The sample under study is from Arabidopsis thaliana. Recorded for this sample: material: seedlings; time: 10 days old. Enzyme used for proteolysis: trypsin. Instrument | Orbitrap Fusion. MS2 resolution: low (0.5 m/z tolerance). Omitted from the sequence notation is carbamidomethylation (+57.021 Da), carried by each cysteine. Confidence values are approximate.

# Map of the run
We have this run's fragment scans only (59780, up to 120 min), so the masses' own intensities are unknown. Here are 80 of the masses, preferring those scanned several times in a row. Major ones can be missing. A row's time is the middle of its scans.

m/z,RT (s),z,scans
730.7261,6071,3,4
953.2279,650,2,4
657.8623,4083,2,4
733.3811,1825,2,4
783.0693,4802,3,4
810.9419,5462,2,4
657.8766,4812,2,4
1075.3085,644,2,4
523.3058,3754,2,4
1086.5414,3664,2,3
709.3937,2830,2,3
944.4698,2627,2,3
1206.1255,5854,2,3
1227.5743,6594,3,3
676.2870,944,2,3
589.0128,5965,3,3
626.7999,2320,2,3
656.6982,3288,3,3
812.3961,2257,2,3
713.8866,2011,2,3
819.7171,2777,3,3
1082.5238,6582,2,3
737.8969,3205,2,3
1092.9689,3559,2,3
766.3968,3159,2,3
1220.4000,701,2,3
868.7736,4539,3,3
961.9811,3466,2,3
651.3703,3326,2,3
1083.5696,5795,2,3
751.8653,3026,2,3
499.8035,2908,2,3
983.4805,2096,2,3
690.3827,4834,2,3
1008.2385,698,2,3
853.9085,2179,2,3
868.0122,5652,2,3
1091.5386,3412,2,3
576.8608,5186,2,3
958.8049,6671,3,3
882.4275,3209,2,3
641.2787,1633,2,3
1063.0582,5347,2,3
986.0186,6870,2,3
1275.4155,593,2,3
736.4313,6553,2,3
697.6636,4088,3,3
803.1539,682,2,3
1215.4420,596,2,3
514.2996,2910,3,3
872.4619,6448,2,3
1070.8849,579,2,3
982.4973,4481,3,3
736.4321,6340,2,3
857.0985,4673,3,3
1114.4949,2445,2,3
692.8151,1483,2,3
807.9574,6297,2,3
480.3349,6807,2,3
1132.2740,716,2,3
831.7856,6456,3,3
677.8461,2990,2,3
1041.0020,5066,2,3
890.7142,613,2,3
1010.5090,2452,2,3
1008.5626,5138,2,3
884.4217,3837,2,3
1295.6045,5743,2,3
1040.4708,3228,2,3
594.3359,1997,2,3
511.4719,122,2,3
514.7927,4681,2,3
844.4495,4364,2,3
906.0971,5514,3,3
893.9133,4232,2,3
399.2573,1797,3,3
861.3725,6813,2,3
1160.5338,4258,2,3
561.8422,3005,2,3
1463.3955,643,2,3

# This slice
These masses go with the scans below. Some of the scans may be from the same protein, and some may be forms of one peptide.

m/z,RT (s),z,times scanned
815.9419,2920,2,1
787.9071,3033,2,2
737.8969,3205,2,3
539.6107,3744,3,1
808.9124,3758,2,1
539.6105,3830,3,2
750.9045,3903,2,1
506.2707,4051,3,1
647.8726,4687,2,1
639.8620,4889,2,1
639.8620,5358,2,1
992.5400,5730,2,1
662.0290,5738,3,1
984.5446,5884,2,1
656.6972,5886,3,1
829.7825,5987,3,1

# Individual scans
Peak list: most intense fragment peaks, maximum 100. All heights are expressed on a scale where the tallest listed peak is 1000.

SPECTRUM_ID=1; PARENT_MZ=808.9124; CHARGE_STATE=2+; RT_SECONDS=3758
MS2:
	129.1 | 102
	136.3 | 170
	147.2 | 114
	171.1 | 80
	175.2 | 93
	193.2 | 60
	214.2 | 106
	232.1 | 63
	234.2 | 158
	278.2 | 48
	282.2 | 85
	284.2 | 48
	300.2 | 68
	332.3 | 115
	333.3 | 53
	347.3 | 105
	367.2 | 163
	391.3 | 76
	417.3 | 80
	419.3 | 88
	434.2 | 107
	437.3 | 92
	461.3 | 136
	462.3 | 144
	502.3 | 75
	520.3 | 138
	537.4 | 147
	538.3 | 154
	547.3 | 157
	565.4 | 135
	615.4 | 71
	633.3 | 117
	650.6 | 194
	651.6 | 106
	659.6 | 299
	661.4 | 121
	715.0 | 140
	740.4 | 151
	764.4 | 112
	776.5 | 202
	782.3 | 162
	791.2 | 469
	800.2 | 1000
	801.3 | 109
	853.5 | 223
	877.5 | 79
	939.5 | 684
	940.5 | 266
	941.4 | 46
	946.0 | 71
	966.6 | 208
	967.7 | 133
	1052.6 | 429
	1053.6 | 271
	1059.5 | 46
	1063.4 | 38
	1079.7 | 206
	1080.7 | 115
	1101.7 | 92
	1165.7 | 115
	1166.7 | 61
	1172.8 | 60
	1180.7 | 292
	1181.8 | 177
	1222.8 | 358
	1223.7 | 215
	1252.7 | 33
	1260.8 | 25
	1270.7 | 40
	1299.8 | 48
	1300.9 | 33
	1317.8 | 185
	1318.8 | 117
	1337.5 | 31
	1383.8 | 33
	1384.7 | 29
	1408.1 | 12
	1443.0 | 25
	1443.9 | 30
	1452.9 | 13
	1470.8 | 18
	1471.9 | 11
Ion assignments: y1 +K (147.2); y2 +S (234.2); y3 +L (347.3); y4 +D (462.3); y6 +YD (740.4); y7 +I (853.5); y8 +I (966.6); y9 +L (1079.7); y10 +T (1180.7); y11 +H (1317.8); y11^2 (659.6); b2 +(+42.01)-EQ (300.2); b3 +H (437.3); b4 +T (538.3); b6 +LI (764.4); b7 +I (877.5); b10 +YDD (1270.7); b11 +L (1383.8); b12 +S (1470.8); y1-18 (129.1); y11-18 (1299.8); y11-18^2 (650.6); b2-18 (282.2); b3-18 (419.3); b4-18 (520.3); b5-18 (633.3); b10-18 (1252.7); b12-18 (1452.9); parent-18^2 (800.2); immonium Y (136.3); y8+i (967.7); y9+i (1080.7); y10+i (1181.8); y11-18+i (1300.9); y11+i (1318.8); b11+i (1384.7); b12+i (1471.9)
Ranking:
  (+42.01)-EQHTLIIYDDLSK | 45%
Protein: ATP synthase subunit alpha, chloroplastic (atpA, P56757), if the peptide is right

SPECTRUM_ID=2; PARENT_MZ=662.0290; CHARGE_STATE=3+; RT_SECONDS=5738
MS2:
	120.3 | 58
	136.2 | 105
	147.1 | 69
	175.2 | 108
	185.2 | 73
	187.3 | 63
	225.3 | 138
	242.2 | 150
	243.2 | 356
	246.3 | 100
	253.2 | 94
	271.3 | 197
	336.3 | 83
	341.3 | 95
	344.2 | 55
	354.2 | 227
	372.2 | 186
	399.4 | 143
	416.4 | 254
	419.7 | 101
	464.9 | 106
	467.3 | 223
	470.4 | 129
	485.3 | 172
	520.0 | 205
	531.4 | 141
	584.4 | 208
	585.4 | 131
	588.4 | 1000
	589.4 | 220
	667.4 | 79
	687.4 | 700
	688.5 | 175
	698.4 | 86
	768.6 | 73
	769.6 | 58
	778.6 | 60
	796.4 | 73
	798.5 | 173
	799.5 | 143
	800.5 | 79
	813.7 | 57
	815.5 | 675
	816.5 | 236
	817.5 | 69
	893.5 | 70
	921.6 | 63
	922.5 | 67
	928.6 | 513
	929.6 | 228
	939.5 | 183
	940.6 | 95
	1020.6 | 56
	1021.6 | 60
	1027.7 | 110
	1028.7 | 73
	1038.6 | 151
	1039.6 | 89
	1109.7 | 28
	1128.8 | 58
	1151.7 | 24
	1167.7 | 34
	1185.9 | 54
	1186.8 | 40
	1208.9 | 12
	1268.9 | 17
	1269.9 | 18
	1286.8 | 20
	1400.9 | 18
Ion assignments: y1 +R (175.2); y2 +A (246.3); y4 +GI (416.4); y5 +D (531.4); y6 +G (588.4); y7 +V (687.4); y8 +Q (815.5); y9 +L (928.6); y9^2 (464.9); y10 +V (1027.7); y11 +T (1128.8); y12 +G (1185.9); y13 +T (1286.8); y14 +N (1400.9); b2 +(+42.01)-EV (271.3); b2^2 (136.2); b3 +T (372.2); b4 +I (485.3); b5 +V (584.4); b6 +N (698.4); b16^2 (813.7); y3-18 (341.3); y12-18 (1167.7); b2-18 (253.2); b3-18 (354.2); b4-18 (467.3); b9-18 (939.5); b9-18^2 (470.4); b10-18 (1038.6); b10-18^2 (520.0); b11-18 (1151.7); a2 (243.2); y4-17 or y8-18^2 (399.4); y6+i (589.4); y7+i (688.5); y8+i (816.5); y9+i (929.6); b9-18+i (940.6); y10+i (1028.7); b10-18+i (1039.6); y12+i (1186.8)
Ranking:
  (+42.01)-EVTIVNTGTVLQVGDGIAR | 75%
Protein: ATP synthase subunit alpha, chloroplastic (atpA, P56757), if the peptide is right

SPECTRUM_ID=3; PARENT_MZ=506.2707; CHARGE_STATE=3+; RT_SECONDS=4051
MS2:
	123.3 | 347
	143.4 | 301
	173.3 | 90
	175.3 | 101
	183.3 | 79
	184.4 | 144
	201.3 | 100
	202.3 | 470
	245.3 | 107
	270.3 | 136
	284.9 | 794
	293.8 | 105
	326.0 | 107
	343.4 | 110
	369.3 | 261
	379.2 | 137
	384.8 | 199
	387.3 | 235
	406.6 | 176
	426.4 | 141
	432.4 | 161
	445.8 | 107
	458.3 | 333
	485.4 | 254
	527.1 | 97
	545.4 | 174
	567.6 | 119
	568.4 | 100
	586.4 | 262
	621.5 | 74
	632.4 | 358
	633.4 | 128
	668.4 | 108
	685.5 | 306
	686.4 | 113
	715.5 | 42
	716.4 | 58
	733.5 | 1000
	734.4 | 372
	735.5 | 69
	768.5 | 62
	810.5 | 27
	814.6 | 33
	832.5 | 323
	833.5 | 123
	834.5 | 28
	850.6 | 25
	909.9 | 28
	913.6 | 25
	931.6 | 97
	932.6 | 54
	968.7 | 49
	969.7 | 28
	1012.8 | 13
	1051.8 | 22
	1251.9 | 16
Ion assignments: y1 +R (175.3); y3 +QE (432.4); y4 +L (545.4); y5 +S (632.4); y6 +T (733.5); y7 +V (832.5); y8 +V (931.6); b2 +(+42.01)-AS (201.3); b4 +SV (387.3); b5 +A (458.3); b6 +Q (586.4); b6^2 (293.8); b7 +V (685.5); b7^2 (343.4); y6-18 (715.5); y6-17 (716.4); y7-18 (814.6); y8-18 (913.6); b2-18 (183.3); b4-18 (369.3); a2 (173.3); y5+i (633.4); b7+i (686.4); y6+i (734.4); y7+i (833.5); y8+i (932.6)
Ranking:
  (+42.01)-ASSVAQVVTSLQER | 85%
Protein: ATP synthase subunit alpha, chloroplastic (atpA, P56757)

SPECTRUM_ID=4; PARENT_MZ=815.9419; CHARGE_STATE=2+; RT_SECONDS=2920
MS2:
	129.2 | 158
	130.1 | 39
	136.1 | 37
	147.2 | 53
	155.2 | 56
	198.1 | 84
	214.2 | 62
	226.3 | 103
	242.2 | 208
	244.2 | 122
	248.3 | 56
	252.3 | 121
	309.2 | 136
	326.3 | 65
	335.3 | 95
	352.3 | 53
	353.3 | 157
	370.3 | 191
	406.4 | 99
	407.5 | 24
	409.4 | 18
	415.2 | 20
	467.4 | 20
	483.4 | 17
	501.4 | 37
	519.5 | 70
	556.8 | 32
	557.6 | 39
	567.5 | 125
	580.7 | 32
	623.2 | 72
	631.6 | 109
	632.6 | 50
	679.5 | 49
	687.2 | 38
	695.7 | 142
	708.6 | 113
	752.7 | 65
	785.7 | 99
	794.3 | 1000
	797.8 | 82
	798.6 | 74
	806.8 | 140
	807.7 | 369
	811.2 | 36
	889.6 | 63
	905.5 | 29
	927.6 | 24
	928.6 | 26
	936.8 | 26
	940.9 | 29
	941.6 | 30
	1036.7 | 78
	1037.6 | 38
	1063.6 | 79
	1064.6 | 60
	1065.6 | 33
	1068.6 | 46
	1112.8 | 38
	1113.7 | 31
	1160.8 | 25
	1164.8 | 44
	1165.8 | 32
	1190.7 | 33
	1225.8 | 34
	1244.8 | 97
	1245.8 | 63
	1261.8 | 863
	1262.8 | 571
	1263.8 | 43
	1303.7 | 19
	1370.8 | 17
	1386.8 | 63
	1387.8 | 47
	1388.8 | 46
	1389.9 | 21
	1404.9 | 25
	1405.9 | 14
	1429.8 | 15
Ion assignments: y1 +K (147.2); y2 +T (248.3); y3 +S (335.3); y4 +A (406.4); y5 +I (519.5); y8 +QEI (889.6); y9 +F (1036.7); y10 +Q (1164.8); y11 +P (1261.8); y11^2 (631.6); y12^2 +K (695.7); b2 +(+26.02)-TN (242.2); b3 +K (370.3); b4 +P (467.4); b9 (1112.8); b10 +I (1225.8); y1-18 (129.2); y5-18 (501.4); y11-17 (1244.8); b3-18 (352.3); b3-17 (353.3); a2 (214.2); a5 (567.5); parent-18^2 (806.8); y4+i (407.5); y9+i (1037.6); b9+i (1113.7); y10+i (1165.8); y11-17+i (1245.8); y11+i (1262.8)
Ranking:
  (+26.02)-TNKPQFQEIIASTK | 80%
Protein: ATP synthase subunit alpha, chloroplastic (atpA, P56757), if the peptide is right

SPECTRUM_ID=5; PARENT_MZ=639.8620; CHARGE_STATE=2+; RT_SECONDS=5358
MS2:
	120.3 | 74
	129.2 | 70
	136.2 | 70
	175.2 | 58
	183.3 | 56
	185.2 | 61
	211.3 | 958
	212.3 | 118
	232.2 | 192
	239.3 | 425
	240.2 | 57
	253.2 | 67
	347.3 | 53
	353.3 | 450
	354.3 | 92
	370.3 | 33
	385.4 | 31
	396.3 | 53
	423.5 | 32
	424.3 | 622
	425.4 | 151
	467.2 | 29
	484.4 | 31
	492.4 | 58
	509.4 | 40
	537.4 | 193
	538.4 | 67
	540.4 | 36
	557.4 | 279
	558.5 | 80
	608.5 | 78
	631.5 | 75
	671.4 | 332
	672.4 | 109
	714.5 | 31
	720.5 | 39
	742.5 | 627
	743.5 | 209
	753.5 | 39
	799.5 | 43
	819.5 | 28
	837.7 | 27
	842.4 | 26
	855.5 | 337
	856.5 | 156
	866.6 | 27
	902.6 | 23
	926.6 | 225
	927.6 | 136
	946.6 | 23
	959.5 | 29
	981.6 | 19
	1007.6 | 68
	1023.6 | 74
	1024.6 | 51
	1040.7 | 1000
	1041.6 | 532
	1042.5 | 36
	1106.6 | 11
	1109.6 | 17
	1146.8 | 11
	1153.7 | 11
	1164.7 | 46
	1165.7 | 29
Ion assignments: y1 +R (175.2); y2 +G (232.2); y3 +D (347.3); y5 +PI (557.4); y6 +N (671.4); y7 +A (742.5); y8 +L (855.5); y9 +A (926.6); y10 +N (1040.7); y11 +I (1153.7); b2 +(+26.02)-VI (239.3); b3 +N (353.3); b4 +A (424.3); b5 +L (537.4); b6 +A (608.5); b8 +NP (819.5); y5-17 (540.4); y10-17 (1023.6); a2 (211.3); a4 (396.3); a5 (509.4); b3+i (354.3); b4+i (425.4); b5+i (538.4); y5+i (558.5); y6+i (672.4); y7+i (743.5); y8+i (856.5); y9+i (927.6); y10-17+i (1024.6); y10+i (1041.6)
Ranking:
  (+26.02)-VINALANPIDGR | 90%
Protein: ATP synthase subunit alpha, chloroplastic (atpA, P56757)

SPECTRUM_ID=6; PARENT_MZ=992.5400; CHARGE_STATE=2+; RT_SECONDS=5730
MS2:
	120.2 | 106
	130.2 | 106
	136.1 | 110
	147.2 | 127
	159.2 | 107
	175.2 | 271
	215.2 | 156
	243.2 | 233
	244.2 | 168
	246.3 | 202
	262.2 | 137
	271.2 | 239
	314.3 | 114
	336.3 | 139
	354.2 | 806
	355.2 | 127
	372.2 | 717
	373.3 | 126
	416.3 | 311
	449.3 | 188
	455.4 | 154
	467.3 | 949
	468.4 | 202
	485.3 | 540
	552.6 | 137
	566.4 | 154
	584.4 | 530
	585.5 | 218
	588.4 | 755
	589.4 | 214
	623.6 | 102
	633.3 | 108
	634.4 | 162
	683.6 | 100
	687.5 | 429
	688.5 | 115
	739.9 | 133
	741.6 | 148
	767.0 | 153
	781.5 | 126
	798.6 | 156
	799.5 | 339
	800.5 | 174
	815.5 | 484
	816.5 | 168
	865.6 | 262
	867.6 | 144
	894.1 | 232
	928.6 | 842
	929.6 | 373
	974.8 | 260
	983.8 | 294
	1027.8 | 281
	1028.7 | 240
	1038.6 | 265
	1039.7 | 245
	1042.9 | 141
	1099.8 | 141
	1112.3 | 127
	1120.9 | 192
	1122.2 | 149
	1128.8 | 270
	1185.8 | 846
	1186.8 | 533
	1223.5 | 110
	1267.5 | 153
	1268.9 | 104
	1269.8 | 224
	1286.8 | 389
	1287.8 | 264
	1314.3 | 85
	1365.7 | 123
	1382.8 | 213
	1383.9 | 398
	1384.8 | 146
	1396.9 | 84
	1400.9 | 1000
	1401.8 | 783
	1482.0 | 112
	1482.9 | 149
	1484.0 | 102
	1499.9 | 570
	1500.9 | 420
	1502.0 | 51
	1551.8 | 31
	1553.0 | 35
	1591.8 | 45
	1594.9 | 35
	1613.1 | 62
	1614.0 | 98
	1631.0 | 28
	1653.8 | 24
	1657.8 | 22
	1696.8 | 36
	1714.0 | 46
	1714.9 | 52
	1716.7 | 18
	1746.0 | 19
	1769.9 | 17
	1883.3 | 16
Ion assignments: y1 +R (175.2); y2 +A (246.3); y4 +GI (416.3); y6 +GD (588.4); y7 +V (687.5); y8 +Q (815.5); y9 +L (928.6); y10 +V (1027.8); y11 +T (1128.8); y12 +G (1185.8); y13 +T (1286.8); y14 +N (1400.9); y15 +V (1499.9); y16 +I (1613.1); y17 +T (1714.0); b2 +(+42.01)-EV (271.2); b3 +T (372.2); b4 +I (485.3); b5 +V (584.4); b7 +NT (799.5); b13 (1396.9); y14-18 (1382.8); y14-17 (1383.9); y15-17 (1482.9); y15-18^2 (741.6); y16-18 (1594.9); b3-18 (354.2); b4-18 (467.3); b5-18 (566.4); b7-18 (781.5); b10-18 (1038.6); b15-17 (1551.8); a2 (243.2); y13-17 or a12 (1269.8); parent-18^2 (983.8); b3-18+i (355.2); b3+i (373.3); b4-18+i (468.4); b5+i (585.5); y6+i (589.4); y7+i (688.5); b7+i (800.5); y8+i (816.5); y9+i (929.6); y12+i (1186.8); y13+i (1287.8); y14-17+i (1384.8); y14+i (1401.8); y15-17+i (1484.0); y15+i (1500.9); b15-17+i (1553.0); y17+i (1714.9)
Ranking:
  (+42.01)-EVTIVNTGTVLQVGDGIAR | 85%
Protein: ATP synthase subunit alpha, chloroplastic (atpA, P56757)

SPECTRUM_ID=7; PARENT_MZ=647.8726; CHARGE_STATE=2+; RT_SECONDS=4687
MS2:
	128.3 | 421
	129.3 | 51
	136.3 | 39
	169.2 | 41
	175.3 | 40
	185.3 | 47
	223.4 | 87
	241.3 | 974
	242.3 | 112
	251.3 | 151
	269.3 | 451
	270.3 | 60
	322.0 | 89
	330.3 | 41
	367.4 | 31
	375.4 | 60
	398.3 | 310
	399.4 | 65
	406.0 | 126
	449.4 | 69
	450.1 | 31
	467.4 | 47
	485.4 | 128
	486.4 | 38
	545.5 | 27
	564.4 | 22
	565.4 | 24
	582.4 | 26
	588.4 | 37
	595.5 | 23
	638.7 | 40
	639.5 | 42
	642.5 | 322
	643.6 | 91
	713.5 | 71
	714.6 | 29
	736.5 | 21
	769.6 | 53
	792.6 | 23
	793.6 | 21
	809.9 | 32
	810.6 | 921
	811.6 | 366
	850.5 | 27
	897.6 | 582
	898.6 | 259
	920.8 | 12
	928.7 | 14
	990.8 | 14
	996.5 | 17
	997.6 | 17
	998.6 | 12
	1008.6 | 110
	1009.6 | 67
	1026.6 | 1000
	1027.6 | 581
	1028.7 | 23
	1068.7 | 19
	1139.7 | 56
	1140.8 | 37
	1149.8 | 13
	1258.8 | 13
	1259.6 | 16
Ion assignments: y1 +R (175.3); y3 +IS (375.4); y5 +GI (545.5); y6 +P (642.5); y6^2 (322.0); y7 +A (713.5); y8 +P (810.6); y8^2 (406.0); y9 +S (897.6); y9^2 (449.4); y10 +E (1026.6); y11 +I (1139.7); b2 +(+42.01)-LI (269.3); b3 +E (398.3); b4 +S (485.4); b5 +P (582.4); y8-18 (792.6); y10-18 (1008.6); b2-18 (251.3); b4-18 (467.4); b5-18 (564.4); b5-17 (565.4); a1 (128.3); a2 (241.3); b3+i (399.4); b4+i (486.4); y6+i (643.6); y7+i (714.6); y8+i (811.6); y9+i (898.6); y10+i (1027.6); y11+i (1140.8)
Ranking:
  (+42.01)-LIESPAPGIISR | 80%
Protein: ATP synthase subunit alpha, chloroplastic (atpA, P56757), if the peptide is right

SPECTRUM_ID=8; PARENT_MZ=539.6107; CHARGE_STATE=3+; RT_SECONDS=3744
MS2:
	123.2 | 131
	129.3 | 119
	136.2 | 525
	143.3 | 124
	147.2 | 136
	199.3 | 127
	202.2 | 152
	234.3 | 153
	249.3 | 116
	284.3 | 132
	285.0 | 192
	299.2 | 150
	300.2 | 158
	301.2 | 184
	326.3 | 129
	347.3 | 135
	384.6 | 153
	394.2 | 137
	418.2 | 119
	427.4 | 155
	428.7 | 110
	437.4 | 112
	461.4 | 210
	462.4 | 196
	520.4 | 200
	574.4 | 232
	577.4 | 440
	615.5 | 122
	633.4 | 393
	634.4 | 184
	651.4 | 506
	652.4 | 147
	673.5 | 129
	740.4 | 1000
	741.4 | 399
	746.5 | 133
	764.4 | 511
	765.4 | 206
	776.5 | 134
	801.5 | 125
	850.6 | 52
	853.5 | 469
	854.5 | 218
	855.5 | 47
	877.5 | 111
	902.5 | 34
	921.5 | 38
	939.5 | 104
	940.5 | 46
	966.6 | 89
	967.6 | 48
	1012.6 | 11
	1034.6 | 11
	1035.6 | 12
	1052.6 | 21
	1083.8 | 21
Ion assignments: y1 +K (147.2); y2 +S (234.3); y3 +L (347.3); y4 +D (462.4); y5 +D (577.4); y6 +Y (740.4); y7 +I (853.5); y7^2 (427.4); y8 +I (966.6); b2 +(+42.01)-EQ (300.2); b3 +H (437.4); b5 +TL (651.4); b5^2 (326.3); b6 +I (764.4); b7 +I (877.5); y1-18 (129.3); b5-18 (633.4); b6-18 (746.5); immonium Y (136.2); b5+i (652.4); y6+i (741.4); b6+i (765.4); y7+i (854.5); y8+i (967.6)
Ranking:
  (+42.01)-EQHTLIIYDDLSK | 80%
Protein: ATP synthase subunit alpha, chloroplastic (atpA, P56757), if the peptide is right

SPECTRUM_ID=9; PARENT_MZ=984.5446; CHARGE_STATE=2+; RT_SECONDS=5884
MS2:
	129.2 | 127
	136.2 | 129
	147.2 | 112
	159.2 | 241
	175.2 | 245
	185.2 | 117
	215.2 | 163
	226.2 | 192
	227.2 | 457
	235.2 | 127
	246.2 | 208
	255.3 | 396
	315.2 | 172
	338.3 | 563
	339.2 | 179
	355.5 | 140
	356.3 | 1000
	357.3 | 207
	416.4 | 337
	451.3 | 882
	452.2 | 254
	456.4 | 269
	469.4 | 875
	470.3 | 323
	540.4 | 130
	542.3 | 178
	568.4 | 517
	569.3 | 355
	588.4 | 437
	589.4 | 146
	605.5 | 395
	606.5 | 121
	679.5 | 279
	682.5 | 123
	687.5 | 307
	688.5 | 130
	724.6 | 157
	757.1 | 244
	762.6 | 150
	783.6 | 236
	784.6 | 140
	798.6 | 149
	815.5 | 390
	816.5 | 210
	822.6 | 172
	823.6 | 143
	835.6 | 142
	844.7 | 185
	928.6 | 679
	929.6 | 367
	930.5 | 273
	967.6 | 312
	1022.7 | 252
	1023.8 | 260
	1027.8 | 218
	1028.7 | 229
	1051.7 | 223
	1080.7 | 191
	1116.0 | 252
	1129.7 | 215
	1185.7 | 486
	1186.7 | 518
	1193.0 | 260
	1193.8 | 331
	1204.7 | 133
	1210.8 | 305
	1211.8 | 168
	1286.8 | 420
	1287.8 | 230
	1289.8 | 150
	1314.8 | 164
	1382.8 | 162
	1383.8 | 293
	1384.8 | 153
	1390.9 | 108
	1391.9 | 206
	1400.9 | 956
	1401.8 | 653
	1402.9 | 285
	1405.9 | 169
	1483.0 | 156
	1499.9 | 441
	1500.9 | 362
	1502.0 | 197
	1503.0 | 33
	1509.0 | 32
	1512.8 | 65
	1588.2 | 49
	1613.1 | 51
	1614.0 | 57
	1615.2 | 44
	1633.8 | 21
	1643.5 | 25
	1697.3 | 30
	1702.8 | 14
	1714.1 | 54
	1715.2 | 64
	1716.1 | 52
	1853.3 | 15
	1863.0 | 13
Relative to scan 6, the neutral mass is about 15.99 Da lighter. Shared peaks include that scan's y9, y10, y12, y13, y14, y15, y16 and y17. Moved by the same mass: that scan's b2 to 255.3, b3 to 356.3, b4 to 469.4, b5 to 568.4, b7 to 783.6.
Ion assignments: y1 +R (175.2); y2 +A (246.2); y4 +GI (416.4); y6 +GD (588.4); y7 +V (687.5); y8 +Q (815.5); y9 +L (928.6); y10 +V (1027.8); y12 +GT (1185.7); y13 +T (1286.8); y14 +N (1400.9); y15 +V (1499.9); y16 +I (1613.1); y17 +T (1714.1); b2 +(+26.02)-EV (255.3); b3 +T (356.3); b4 +I (469.4); b5 +V (568.4); b6 +N (682.5); b7 +T (783.6); y14-18 (1382.8); y14-17 (1383.8); y15-17 (1483.0); b3-18 (338.3); b4-18 (451.3); b8-18 (822.6); b10-18 (1022.7); a2 (227.2); a5 (540.4); b3+i (357.3); b4-18+i (452.2); b4+i (470.3); y6+i (589.4); y7+i (688.5); b7+i (784.6); y8+i (816.5); y9+i (929.6); y13+i (1287.8); y14-17+i (1384.8); y14+i (1401.8); y15+i (1500.9); y16+i (1614.0); y17+i (1715.2)
Ranking:
  (+26.02)-EVTIVNTGTVLQVGDGIAR | 90%
Protein: ATP synthase subunit alpha, chloroplastic (atpA, P56757)

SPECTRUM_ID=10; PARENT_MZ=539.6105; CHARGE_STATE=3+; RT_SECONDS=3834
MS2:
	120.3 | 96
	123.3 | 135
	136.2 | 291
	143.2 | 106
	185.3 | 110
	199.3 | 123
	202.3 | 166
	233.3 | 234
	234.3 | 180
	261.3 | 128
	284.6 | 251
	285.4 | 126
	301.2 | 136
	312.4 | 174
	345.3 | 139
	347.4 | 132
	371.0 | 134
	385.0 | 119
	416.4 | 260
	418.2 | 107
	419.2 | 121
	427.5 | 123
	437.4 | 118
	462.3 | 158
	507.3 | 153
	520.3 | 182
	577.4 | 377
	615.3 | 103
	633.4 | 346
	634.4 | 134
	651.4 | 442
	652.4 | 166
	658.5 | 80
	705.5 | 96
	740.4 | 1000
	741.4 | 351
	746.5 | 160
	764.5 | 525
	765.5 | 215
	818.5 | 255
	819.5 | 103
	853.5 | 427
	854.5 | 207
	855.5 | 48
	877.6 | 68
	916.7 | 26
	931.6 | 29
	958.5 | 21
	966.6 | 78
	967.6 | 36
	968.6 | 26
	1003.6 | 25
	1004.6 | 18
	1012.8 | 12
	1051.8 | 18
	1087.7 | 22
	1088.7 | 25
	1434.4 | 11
Ion assignments: y3 +LSK (347.4); y4 +D (462.3); y5 +D (577.4); y6 +Y (740.4); y6^2 (371.0); y7 +I (853.5); y7^2 (427.5); y8 +I (966.6); b3 +(+42.01)-EQH (437.4); b5 +TL (651.4); b6 +I (764.5); b7 +I (877.6); b5-18 (633.4); b6-18 (746.5); immonium Y (136.2); b5+i (652.4); y6+i (741.4); b6+i (765.5); y7+i (854.5); y8+i (967.6)
Ranking:
  (+42.01)-EQHTLIIYDDLSK | 75%
Protein: ATP synthase subunit alpha, chloroplastic (atpA, P56757), if the peptide is right

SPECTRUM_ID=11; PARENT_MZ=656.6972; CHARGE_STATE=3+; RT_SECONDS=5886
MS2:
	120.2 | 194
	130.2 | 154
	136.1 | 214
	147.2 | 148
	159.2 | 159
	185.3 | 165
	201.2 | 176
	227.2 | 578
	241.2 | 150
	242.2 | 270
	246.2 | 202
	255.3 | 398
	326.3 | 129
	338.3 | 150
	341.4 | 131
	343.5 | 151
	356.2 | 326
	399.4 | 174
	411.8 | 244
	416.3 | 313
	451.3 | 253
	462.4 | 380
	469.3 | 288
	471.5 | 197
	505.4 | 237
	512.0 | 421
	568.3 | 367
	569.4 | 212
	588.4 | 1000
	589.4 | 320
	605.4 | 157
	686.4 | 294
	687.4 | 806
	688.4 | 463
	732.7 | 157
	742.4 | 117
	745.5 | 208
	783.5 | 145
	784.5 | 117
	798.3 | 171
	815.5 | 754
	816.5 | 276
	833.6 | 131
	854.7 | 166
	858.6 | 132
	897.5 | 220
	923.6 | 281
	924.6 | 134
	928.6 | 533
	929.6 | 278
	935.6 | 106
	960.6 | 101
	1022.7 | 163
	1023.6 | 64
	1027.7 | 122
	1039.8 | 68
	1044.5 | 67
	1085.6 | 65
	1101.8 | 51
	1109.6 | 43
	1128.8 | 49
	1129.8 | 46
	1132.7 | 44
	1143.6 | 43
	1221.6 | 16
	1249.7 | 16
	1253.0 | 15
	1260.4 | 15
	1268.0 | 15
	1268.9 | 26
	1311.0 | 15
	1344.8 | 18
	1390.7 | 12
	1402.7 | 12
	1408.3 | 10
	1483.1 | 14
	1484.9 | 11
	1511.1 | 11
Same neutral mass as scan 9, at another charge and at about the same time. Recurring here: scan 9's b7, y2, y4, y6, y7, y8, y9 and y10.
Ion assignments: y2 +AR (246.2); y4 +GI (416.3); y6 +GD (588.4); y7 +V (687.4); y8 +Q (815.5); y9 +L (928.6); y10 +V (1027.7); y11 +T (1128.8); b2 +(+26.02)-EV (255.3); b3 +T (356.2); b4 +I (469.3); b7 +VNT (783.5); b9^2 +GT (471.5); b18^2 (897.5); y3-18 (341.4); y10-18^2 (505.4); b3-18 (338.3); b4-18 (451.3); b9-18 (923.6); b9-18^2 (462.4); b10-18^2 (512.0); a2 (227.2); b5 or b11-18^2 (568.3); y6+i (589.4); y7+i (688.4); y8+i (816.5); b9-18+i (924.6); y9+i (929.6)
Ranking:
  (+26.02)-EVTIVNTGTVLQVGDGIAR | 85%
Protein: ATP synthase subunit alpha, chloroplastic (atpA, P56757)

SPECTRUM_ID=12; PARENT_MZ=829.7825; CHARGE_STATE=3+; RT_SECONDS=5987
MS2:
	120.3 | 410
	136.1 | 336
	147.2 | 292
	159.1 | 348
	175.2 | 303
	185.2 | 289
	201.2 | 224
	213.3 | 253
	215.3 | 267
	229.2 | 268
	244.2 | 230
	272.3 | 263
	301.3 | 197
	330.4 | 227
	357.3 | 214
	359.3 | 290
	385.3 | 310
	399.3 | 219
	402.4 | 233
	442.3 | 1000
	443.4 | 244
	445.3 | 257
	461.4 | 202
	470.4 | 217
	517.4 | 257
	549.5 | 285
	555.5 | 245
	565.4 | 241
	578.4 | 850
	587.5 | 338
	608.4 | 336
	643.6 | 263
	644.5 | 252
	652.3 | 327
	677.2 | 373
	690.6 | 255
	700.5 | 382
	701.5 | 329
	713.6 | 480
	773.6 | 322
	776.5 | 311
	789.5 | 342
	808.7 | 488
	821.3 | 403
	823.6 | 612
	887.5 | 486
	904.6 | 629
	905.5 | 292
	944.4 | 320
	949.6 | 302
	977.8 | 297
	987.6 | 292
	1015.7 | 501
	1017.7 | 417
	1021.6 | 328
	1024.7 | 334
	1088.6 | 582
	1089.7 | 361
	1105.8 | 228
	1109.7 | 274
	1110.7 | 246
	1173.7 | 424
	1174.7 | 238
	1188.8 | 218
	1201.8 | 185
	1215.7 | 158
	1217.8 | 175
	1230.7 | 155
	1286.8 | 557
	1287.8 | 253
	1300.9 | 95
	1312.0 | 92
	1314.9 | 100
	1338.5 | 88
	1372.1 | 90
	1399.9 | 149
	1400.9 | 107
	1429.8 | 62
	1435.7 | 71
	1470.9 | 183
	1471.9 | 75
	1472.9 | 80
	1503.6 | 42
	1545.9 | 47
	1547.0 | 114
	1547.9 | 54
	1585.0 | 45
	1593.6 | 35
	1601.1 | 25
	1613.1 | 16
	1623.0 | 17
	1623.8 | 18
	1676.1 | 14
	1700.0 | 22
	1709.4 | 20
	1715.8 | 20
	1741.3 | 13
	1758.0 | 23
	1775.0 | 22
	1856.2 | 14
Ion assignments: y1 +R (175.2); y4 +PIG (442.3); y5 +I (555.5); y7 +SM(+15.99) (789.5); y8 +D (904.6); y9 +I (1017.7); y10 +A (1088.6); y11 +I (1201.8); y12 +L (1314.9); y14 +TG (1472.9); y15 +Q (1601.1); b3 +(+42.01)-RSV (385.3); b7 (887.5); b8 +Q (1015.7); b10 +TG (1173.7); b10^2 (587.5); b11 +L (1286.8); b12 +I (1399.9); b12^2 (700.5); b13 +A (1470.9); y2-17 (215.3); a3 (357.3); a8 (987.6); a16 (1758.0); immonium Y (136.1); y4+i (443.4); y8+i (905.5); y10+i (1089.7); b10+i (1174.7); b11+i (1287.8); b12+i (1400.9); b13+i (1471.9)
Ranking:
  (+42.01)-RSVYEPLQTGLIAIDSM(+15.99)IPIGR | 50%
Protein: ATP synthase subunit alpha, chloroplastic (atpA, P56757), if the peptide is right

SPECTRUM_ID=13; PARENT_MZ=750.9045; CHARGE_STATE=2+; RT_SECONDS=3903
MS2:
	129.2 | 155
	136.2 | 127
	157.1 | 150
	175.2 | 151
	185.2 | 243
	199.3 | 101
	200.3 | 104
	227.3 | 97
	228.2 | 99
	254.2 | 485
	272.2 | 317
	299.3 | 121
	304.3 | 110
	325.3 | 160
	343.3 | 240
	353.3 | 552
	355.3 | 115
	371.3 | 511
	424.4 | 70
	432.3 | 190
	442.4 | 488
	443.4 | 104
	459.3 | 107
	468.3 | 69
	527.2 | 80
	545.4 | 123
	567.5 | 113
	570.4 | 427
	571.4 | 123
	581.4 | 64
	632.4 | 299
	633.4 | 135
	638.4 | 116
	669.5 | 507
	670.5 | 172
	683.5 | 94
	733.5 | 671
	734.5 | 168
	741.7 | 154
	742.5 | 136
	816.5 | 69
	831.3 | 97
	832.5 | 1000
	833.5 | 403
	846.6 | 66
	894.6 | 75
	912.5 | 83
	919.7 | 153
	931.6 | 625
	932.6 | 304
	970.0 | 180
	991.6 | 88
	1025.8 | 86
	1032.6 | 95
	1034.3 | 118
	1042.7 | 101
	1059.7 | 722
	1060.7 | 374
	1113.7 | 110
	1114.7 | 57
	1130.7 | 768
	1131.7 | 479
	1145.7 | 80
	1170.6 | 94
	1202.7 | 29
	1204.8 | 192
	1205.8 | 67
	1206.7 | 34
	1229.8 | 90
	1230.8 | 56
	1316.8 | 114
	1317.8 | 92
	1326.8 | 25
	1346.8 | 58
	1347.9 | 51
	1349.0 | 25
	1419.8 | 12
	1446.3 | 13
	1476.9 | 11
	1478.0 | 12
Relative to scan 3, this peptide measures about 16.00 Da lighter. Shared peaks include that scan's y1, y3, y4, y5, y6, y7 and y8. Shifted by that mass: that scan's b2 to 185.2, b4 to 371.3, b5 to 442.4, b6 to 570.4, b7 to 669.5.
Ion assignments: y1 +R (175.2); y2 +E (304.3); y3 +Q (432.3); y4 +L (545.4); y5 +S (632.4); y6 +T (733.5); y7 +V (832.5); y8 +V (931.6); y9 +Q (1059.7); y10 +A (1130.7); y11 +V (1229.8); y12 +S (1316.8); b2 +(+26.02)-AS (185.2); b3 +S (272.2); b4 +V (371.3); b5 +A (442.4); b6 +Q (570.4); b7 +V (669.5); b13 (1326.8); y9-17 (1042.7); y10-17 (1113.7); b3-18 (254.2); b4-18 (353.3); b5-18 (424.4); a4 (343.3); a2 or y1-18 (157.1); b5+i (443.4); b6+i (571.4); y5+i (633.4); b7+i (670.5); y6+i (734.5); y7+i (833.5); y8+i (932.6); y9+i (1060.7); y10-17+i (1114.7); y10+i (1131.7); y11+i (1230.8); y12+i (1317.8)
Ranking:
  (+26.02)-ASSVAQVVTSLQER | 90%
Protein: ATP synthase subunit alpha, chloroplastic (atpA, P56757)

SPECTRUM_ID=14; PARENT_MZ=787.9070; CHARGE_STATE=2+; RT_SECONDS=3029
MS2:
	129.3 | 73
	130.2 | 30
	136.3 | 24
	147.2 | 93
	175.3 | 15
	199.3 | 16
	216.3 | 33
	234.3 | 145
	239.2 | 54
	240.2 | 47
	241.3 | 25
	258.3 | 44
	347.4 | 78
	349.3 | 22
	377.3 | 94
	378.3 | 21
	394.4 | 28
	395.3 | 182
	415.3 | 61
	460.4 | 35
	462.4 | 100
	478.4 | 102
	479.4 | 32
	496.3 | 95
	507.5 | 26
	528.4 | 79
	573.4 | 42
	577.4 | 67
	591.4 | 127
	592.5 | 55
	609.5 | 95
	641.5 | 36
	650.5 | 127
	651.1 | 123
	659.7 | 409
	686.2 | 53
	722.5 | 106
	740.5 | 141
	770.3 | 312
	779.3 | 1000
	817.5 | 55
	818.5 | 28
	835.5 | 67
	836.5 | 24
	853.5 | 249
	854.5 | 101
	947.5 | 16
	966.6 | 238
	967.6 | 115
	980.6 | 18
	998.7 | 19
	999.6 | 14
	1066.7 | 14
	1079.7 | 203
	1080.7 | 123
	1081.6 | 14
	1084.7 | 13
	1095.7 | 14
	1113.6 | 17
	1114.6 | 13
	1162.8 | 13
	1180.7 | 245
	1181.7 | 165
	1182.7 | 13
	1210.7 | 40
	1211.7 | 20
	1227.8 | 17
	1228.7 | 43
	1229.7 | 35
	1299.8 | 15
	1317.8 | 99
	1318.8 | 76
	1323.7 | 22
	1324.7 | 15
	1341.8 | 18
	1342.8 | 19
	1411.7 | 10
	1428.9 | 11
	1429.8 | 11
Ion assignments: y1 +K (147.2); y2 +S (234.3); y3 +L (347.4); y4 +D (462.4); y5 +D (577.4); y6 +Y (740.5); y7 +I (853.5); y8 +I (966.6); y9 +L (1079.7); y10 +T (1180.7); y11 +H (1317.8); y11^2 (659.7); b2 +EQ (258.3); b3 +H (395.3); b4 +T (496.3); b5 +L (609.5); b6 +I (722.5); b10 (1228.7); b11 +L (1341.8); y1-18 (129.3); y2-18 (216.3); y11-18 (1299.8); y11-18^2 (650.5); b3-18 (377.3); b4-18 (478.4); b5-18 (591.4); b7-18 (817.5); b8-18 (980.6); b9-18 (1095.7); b10-18 (1210.7); b11-18 (1323.7); parent-18^2 (779.3); immonium Y (136.3); y7+i (854.5); y8+i (967.6); y9+i (1080.7); y10+i (1181.7); b10+i (1229.7); y11+i (1318.8); b11+i (1342.8)
Ranking:
  EQHTLIIYDDLSK | 99%
Protein: ATP synthase subunit alpha, chloroplastic (atpA, P56757)

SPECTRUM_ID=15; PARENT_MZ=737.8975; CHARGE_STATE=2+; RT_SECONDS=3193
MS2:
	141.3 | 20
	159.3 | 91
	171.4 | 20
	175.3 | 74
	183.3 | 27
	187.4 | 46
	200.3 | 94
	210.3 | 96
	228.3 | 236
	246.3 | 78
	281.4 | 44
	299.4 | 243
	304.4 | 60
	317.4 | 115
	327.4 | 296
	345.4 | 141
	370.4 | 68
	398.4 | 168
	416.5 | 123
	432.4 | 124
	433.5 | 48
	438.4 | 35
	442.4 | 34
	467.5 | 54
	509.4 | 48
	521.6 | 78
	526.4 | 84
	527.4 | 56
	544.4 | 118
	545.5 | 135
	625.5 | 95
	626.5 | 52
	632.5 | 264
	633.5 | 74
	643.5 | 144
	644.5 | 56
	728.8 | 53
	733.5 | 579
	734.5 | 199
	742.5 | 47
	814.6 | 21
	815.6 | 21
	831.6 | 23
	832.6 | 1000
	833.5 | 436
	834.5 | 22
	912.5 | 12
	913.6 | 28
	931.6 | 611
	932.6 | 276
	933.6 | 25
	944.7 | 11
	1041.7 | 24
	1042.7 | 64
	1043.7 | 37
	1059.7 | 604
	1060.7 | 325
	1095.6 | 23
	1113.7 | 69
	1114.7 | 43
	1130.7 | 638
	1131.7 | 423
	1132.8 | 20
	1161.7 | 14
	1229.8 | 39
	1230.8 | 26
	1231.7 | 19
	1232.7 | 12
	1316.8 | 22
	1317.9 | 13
Against scan 13, this peptide measures about 26.01 Da lighter. Recurring here: scan 13's y5, y6, y7, y8, y9, y10, y11 and y12. Moved by the same mass: that scan's b2 to 159.3, b3 to 246.3, b4 to 345.4, b5 to 416.5, b6 to 544.4.
Ion assignments: y1 +R (175.3); y2 +E (304.4); y3 +Q (432.4); y4 +L (545.5); y5 +S (632.5); y6 +T (733.5); y7 +V (832.6); y8 +V (931.6); y9 +Q (1059.7); y10 +A (1130.7); y11 +V (1229.8); y12 +S (1316.8); b2 +AS (159.3); b3 +S (246.3); b4 +V (345.4); b5 +A (416.5); b6 +Q (544.4); b7 +V (643.5); b8 +V (742.5); y7-18 (814.6); y9-18 (1041.7); y9-17 (1042.7); y10-17 (1113.7); b2-18 (141.3); b3-18 (228.3); b4-18 (327.4); b5-18 (398.4); b6-18 (526.4); b7-18 (625.5); a4 (317.4); y3+i (433.5); y5+i (633.5); b7+i (644.5); y6+i (734.5); y7+i (833.5); y8+i (932.6); y9+i (1060.7); y10-17+i (1114.7); y10+i (1131.7); y11+i (1230.8); y12+i (1317.9)
Ranking:
  ASSVAQVVTSLQER | 99%
Protein: ATP synthase subunit alpha, chloroplastic (atpA, P56757)

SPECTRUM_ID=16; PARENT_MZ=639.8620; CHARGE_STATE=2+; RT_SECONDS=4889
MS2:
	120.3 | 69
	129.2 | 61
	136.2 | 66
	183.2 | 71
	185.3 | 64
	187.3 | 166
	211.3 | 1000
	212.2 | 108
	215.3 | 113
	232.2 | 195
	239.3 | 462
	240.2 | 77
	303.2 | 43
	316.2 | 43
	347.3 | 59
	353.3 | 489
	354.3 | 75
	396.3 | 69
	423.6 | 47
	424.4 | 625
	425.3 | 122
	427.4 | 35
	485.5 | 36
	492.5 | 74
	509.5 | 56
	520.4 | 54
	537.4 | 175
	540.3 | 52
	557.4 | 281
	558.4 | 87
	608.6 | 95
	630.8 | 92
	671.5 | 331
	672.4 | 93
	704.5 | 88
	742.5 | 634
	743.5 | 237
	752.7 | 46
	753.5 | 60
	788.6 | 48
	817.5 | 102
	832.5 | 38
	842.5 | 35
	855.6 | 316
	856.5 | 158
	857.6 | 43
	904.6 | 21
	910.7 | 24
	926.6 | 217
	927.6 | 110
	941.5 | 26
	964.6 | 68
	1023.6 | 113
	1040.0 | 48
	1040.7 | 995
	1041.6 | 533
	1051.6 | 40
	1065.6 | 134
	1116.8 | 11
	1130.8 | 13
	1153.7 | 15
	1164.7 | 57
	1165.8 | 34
Same precursor as scan 5, but 8 min earlier. The peaks in common include scan 5's y3, y5, y6, y7, y8, y9, y10 and y11.
Ion assignments: y2 +GR (232.2); y3 +D (347.3); y5 +PI (557.4); y6 +N (671.5); y7 +A (742.5); y8 +L (855.6); y9 +A (926.6); y10 +N (1040.7); y11 +I (1153.7); b2 +(+26.02)-VI (239.3); b3 +N (353.3); b4 +A (424.4); b5 +L (537.4); b6 +A (608.6); y5-17 (540.3); y10-17 (1023.6); b5-17 (520.4); b7-18 (704.5); a2 (211.3); a4 (396.3); a5 (509.5); a9 (904.6); parent-18^2 (630.8); b3+i (354.3); b4+i (425.3); y5+i (558.4); y6+i (672.4); y7+i (743.5); y8+i (856.5); y9+i (927.6); y10+i (1041.6)
Ranking:
  (+26.02)-VINALANPIDGR | 90%
Protein: ATP synthase subunit alpha, chloroplastic (atpA, P56757)

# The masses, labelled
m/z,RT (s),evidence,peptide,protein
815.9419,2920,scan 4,(+26.02)-TNKPQFQEIIASTK (uncertain),"atpA, if the peptide is right"
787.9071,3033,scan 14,EQHTLIIYDDLSK,atpA
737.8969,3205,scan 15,ASSVAQVVTSLQER,atpA
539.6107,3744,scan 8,(+42.01)-EQHTLIIYDDLSK (uncertain),"atpA, if the peptide is right"
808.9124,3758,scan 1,(+42.01)-EQHTLIIYDDLSK (only a guess),"atpA, if the peptide is right"
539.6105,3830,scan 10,(+42.01)-EQHTLIIYDDLSK (uncertain),"atpA, if the peptide is right"
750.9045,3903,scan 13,(+26.02)-ASSVAQVVTSLQER,atpA
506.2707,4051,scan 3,(+42.01)-ASSVAQVVTSLQER,atpA
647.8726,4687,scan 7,(+42.01)-LIESPAPGIISR (uncertain),"atpA, if the peptide is right"
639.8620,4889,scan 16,(+26.02)-VINALANPIDGR,atpA
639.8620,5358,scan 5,(+26.02)-VINALANPIDGR,atpA
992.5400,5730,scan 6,(+42.01)-EVTIVNTGTVLQVGDGIAR,atpA
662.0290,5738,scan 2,(+42.01)-EVTIVNTGTVLQVGDGIAR (uncertain),"atpA, if the peptide is right"
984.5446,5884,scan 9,(+26.02)-EVTIVNTGTVLQVGDGIAR,atpA
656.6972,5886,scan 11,(+26.02)-EVTIVNTGTVLQVGDGIAR,atpA
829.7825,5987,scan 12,(+42.01)-RSVYEPLQTGLIAIDSM(+15.99)IPIGR (only a guess),"atpA, if the peptide is right"

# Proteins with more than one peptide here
- Scans 3, 5, 6, 9, 11, 13, 14, 15 and 16: 4 peptides of ATP synthase subunit alpha, chloroplastic (atpA, P56757). These scans cover residues 23-41, 108-119, 203-216 and 254-266 of its 507 residues. Scans 1, 2, 4, 7, 8, 10 and 12 may belong here too.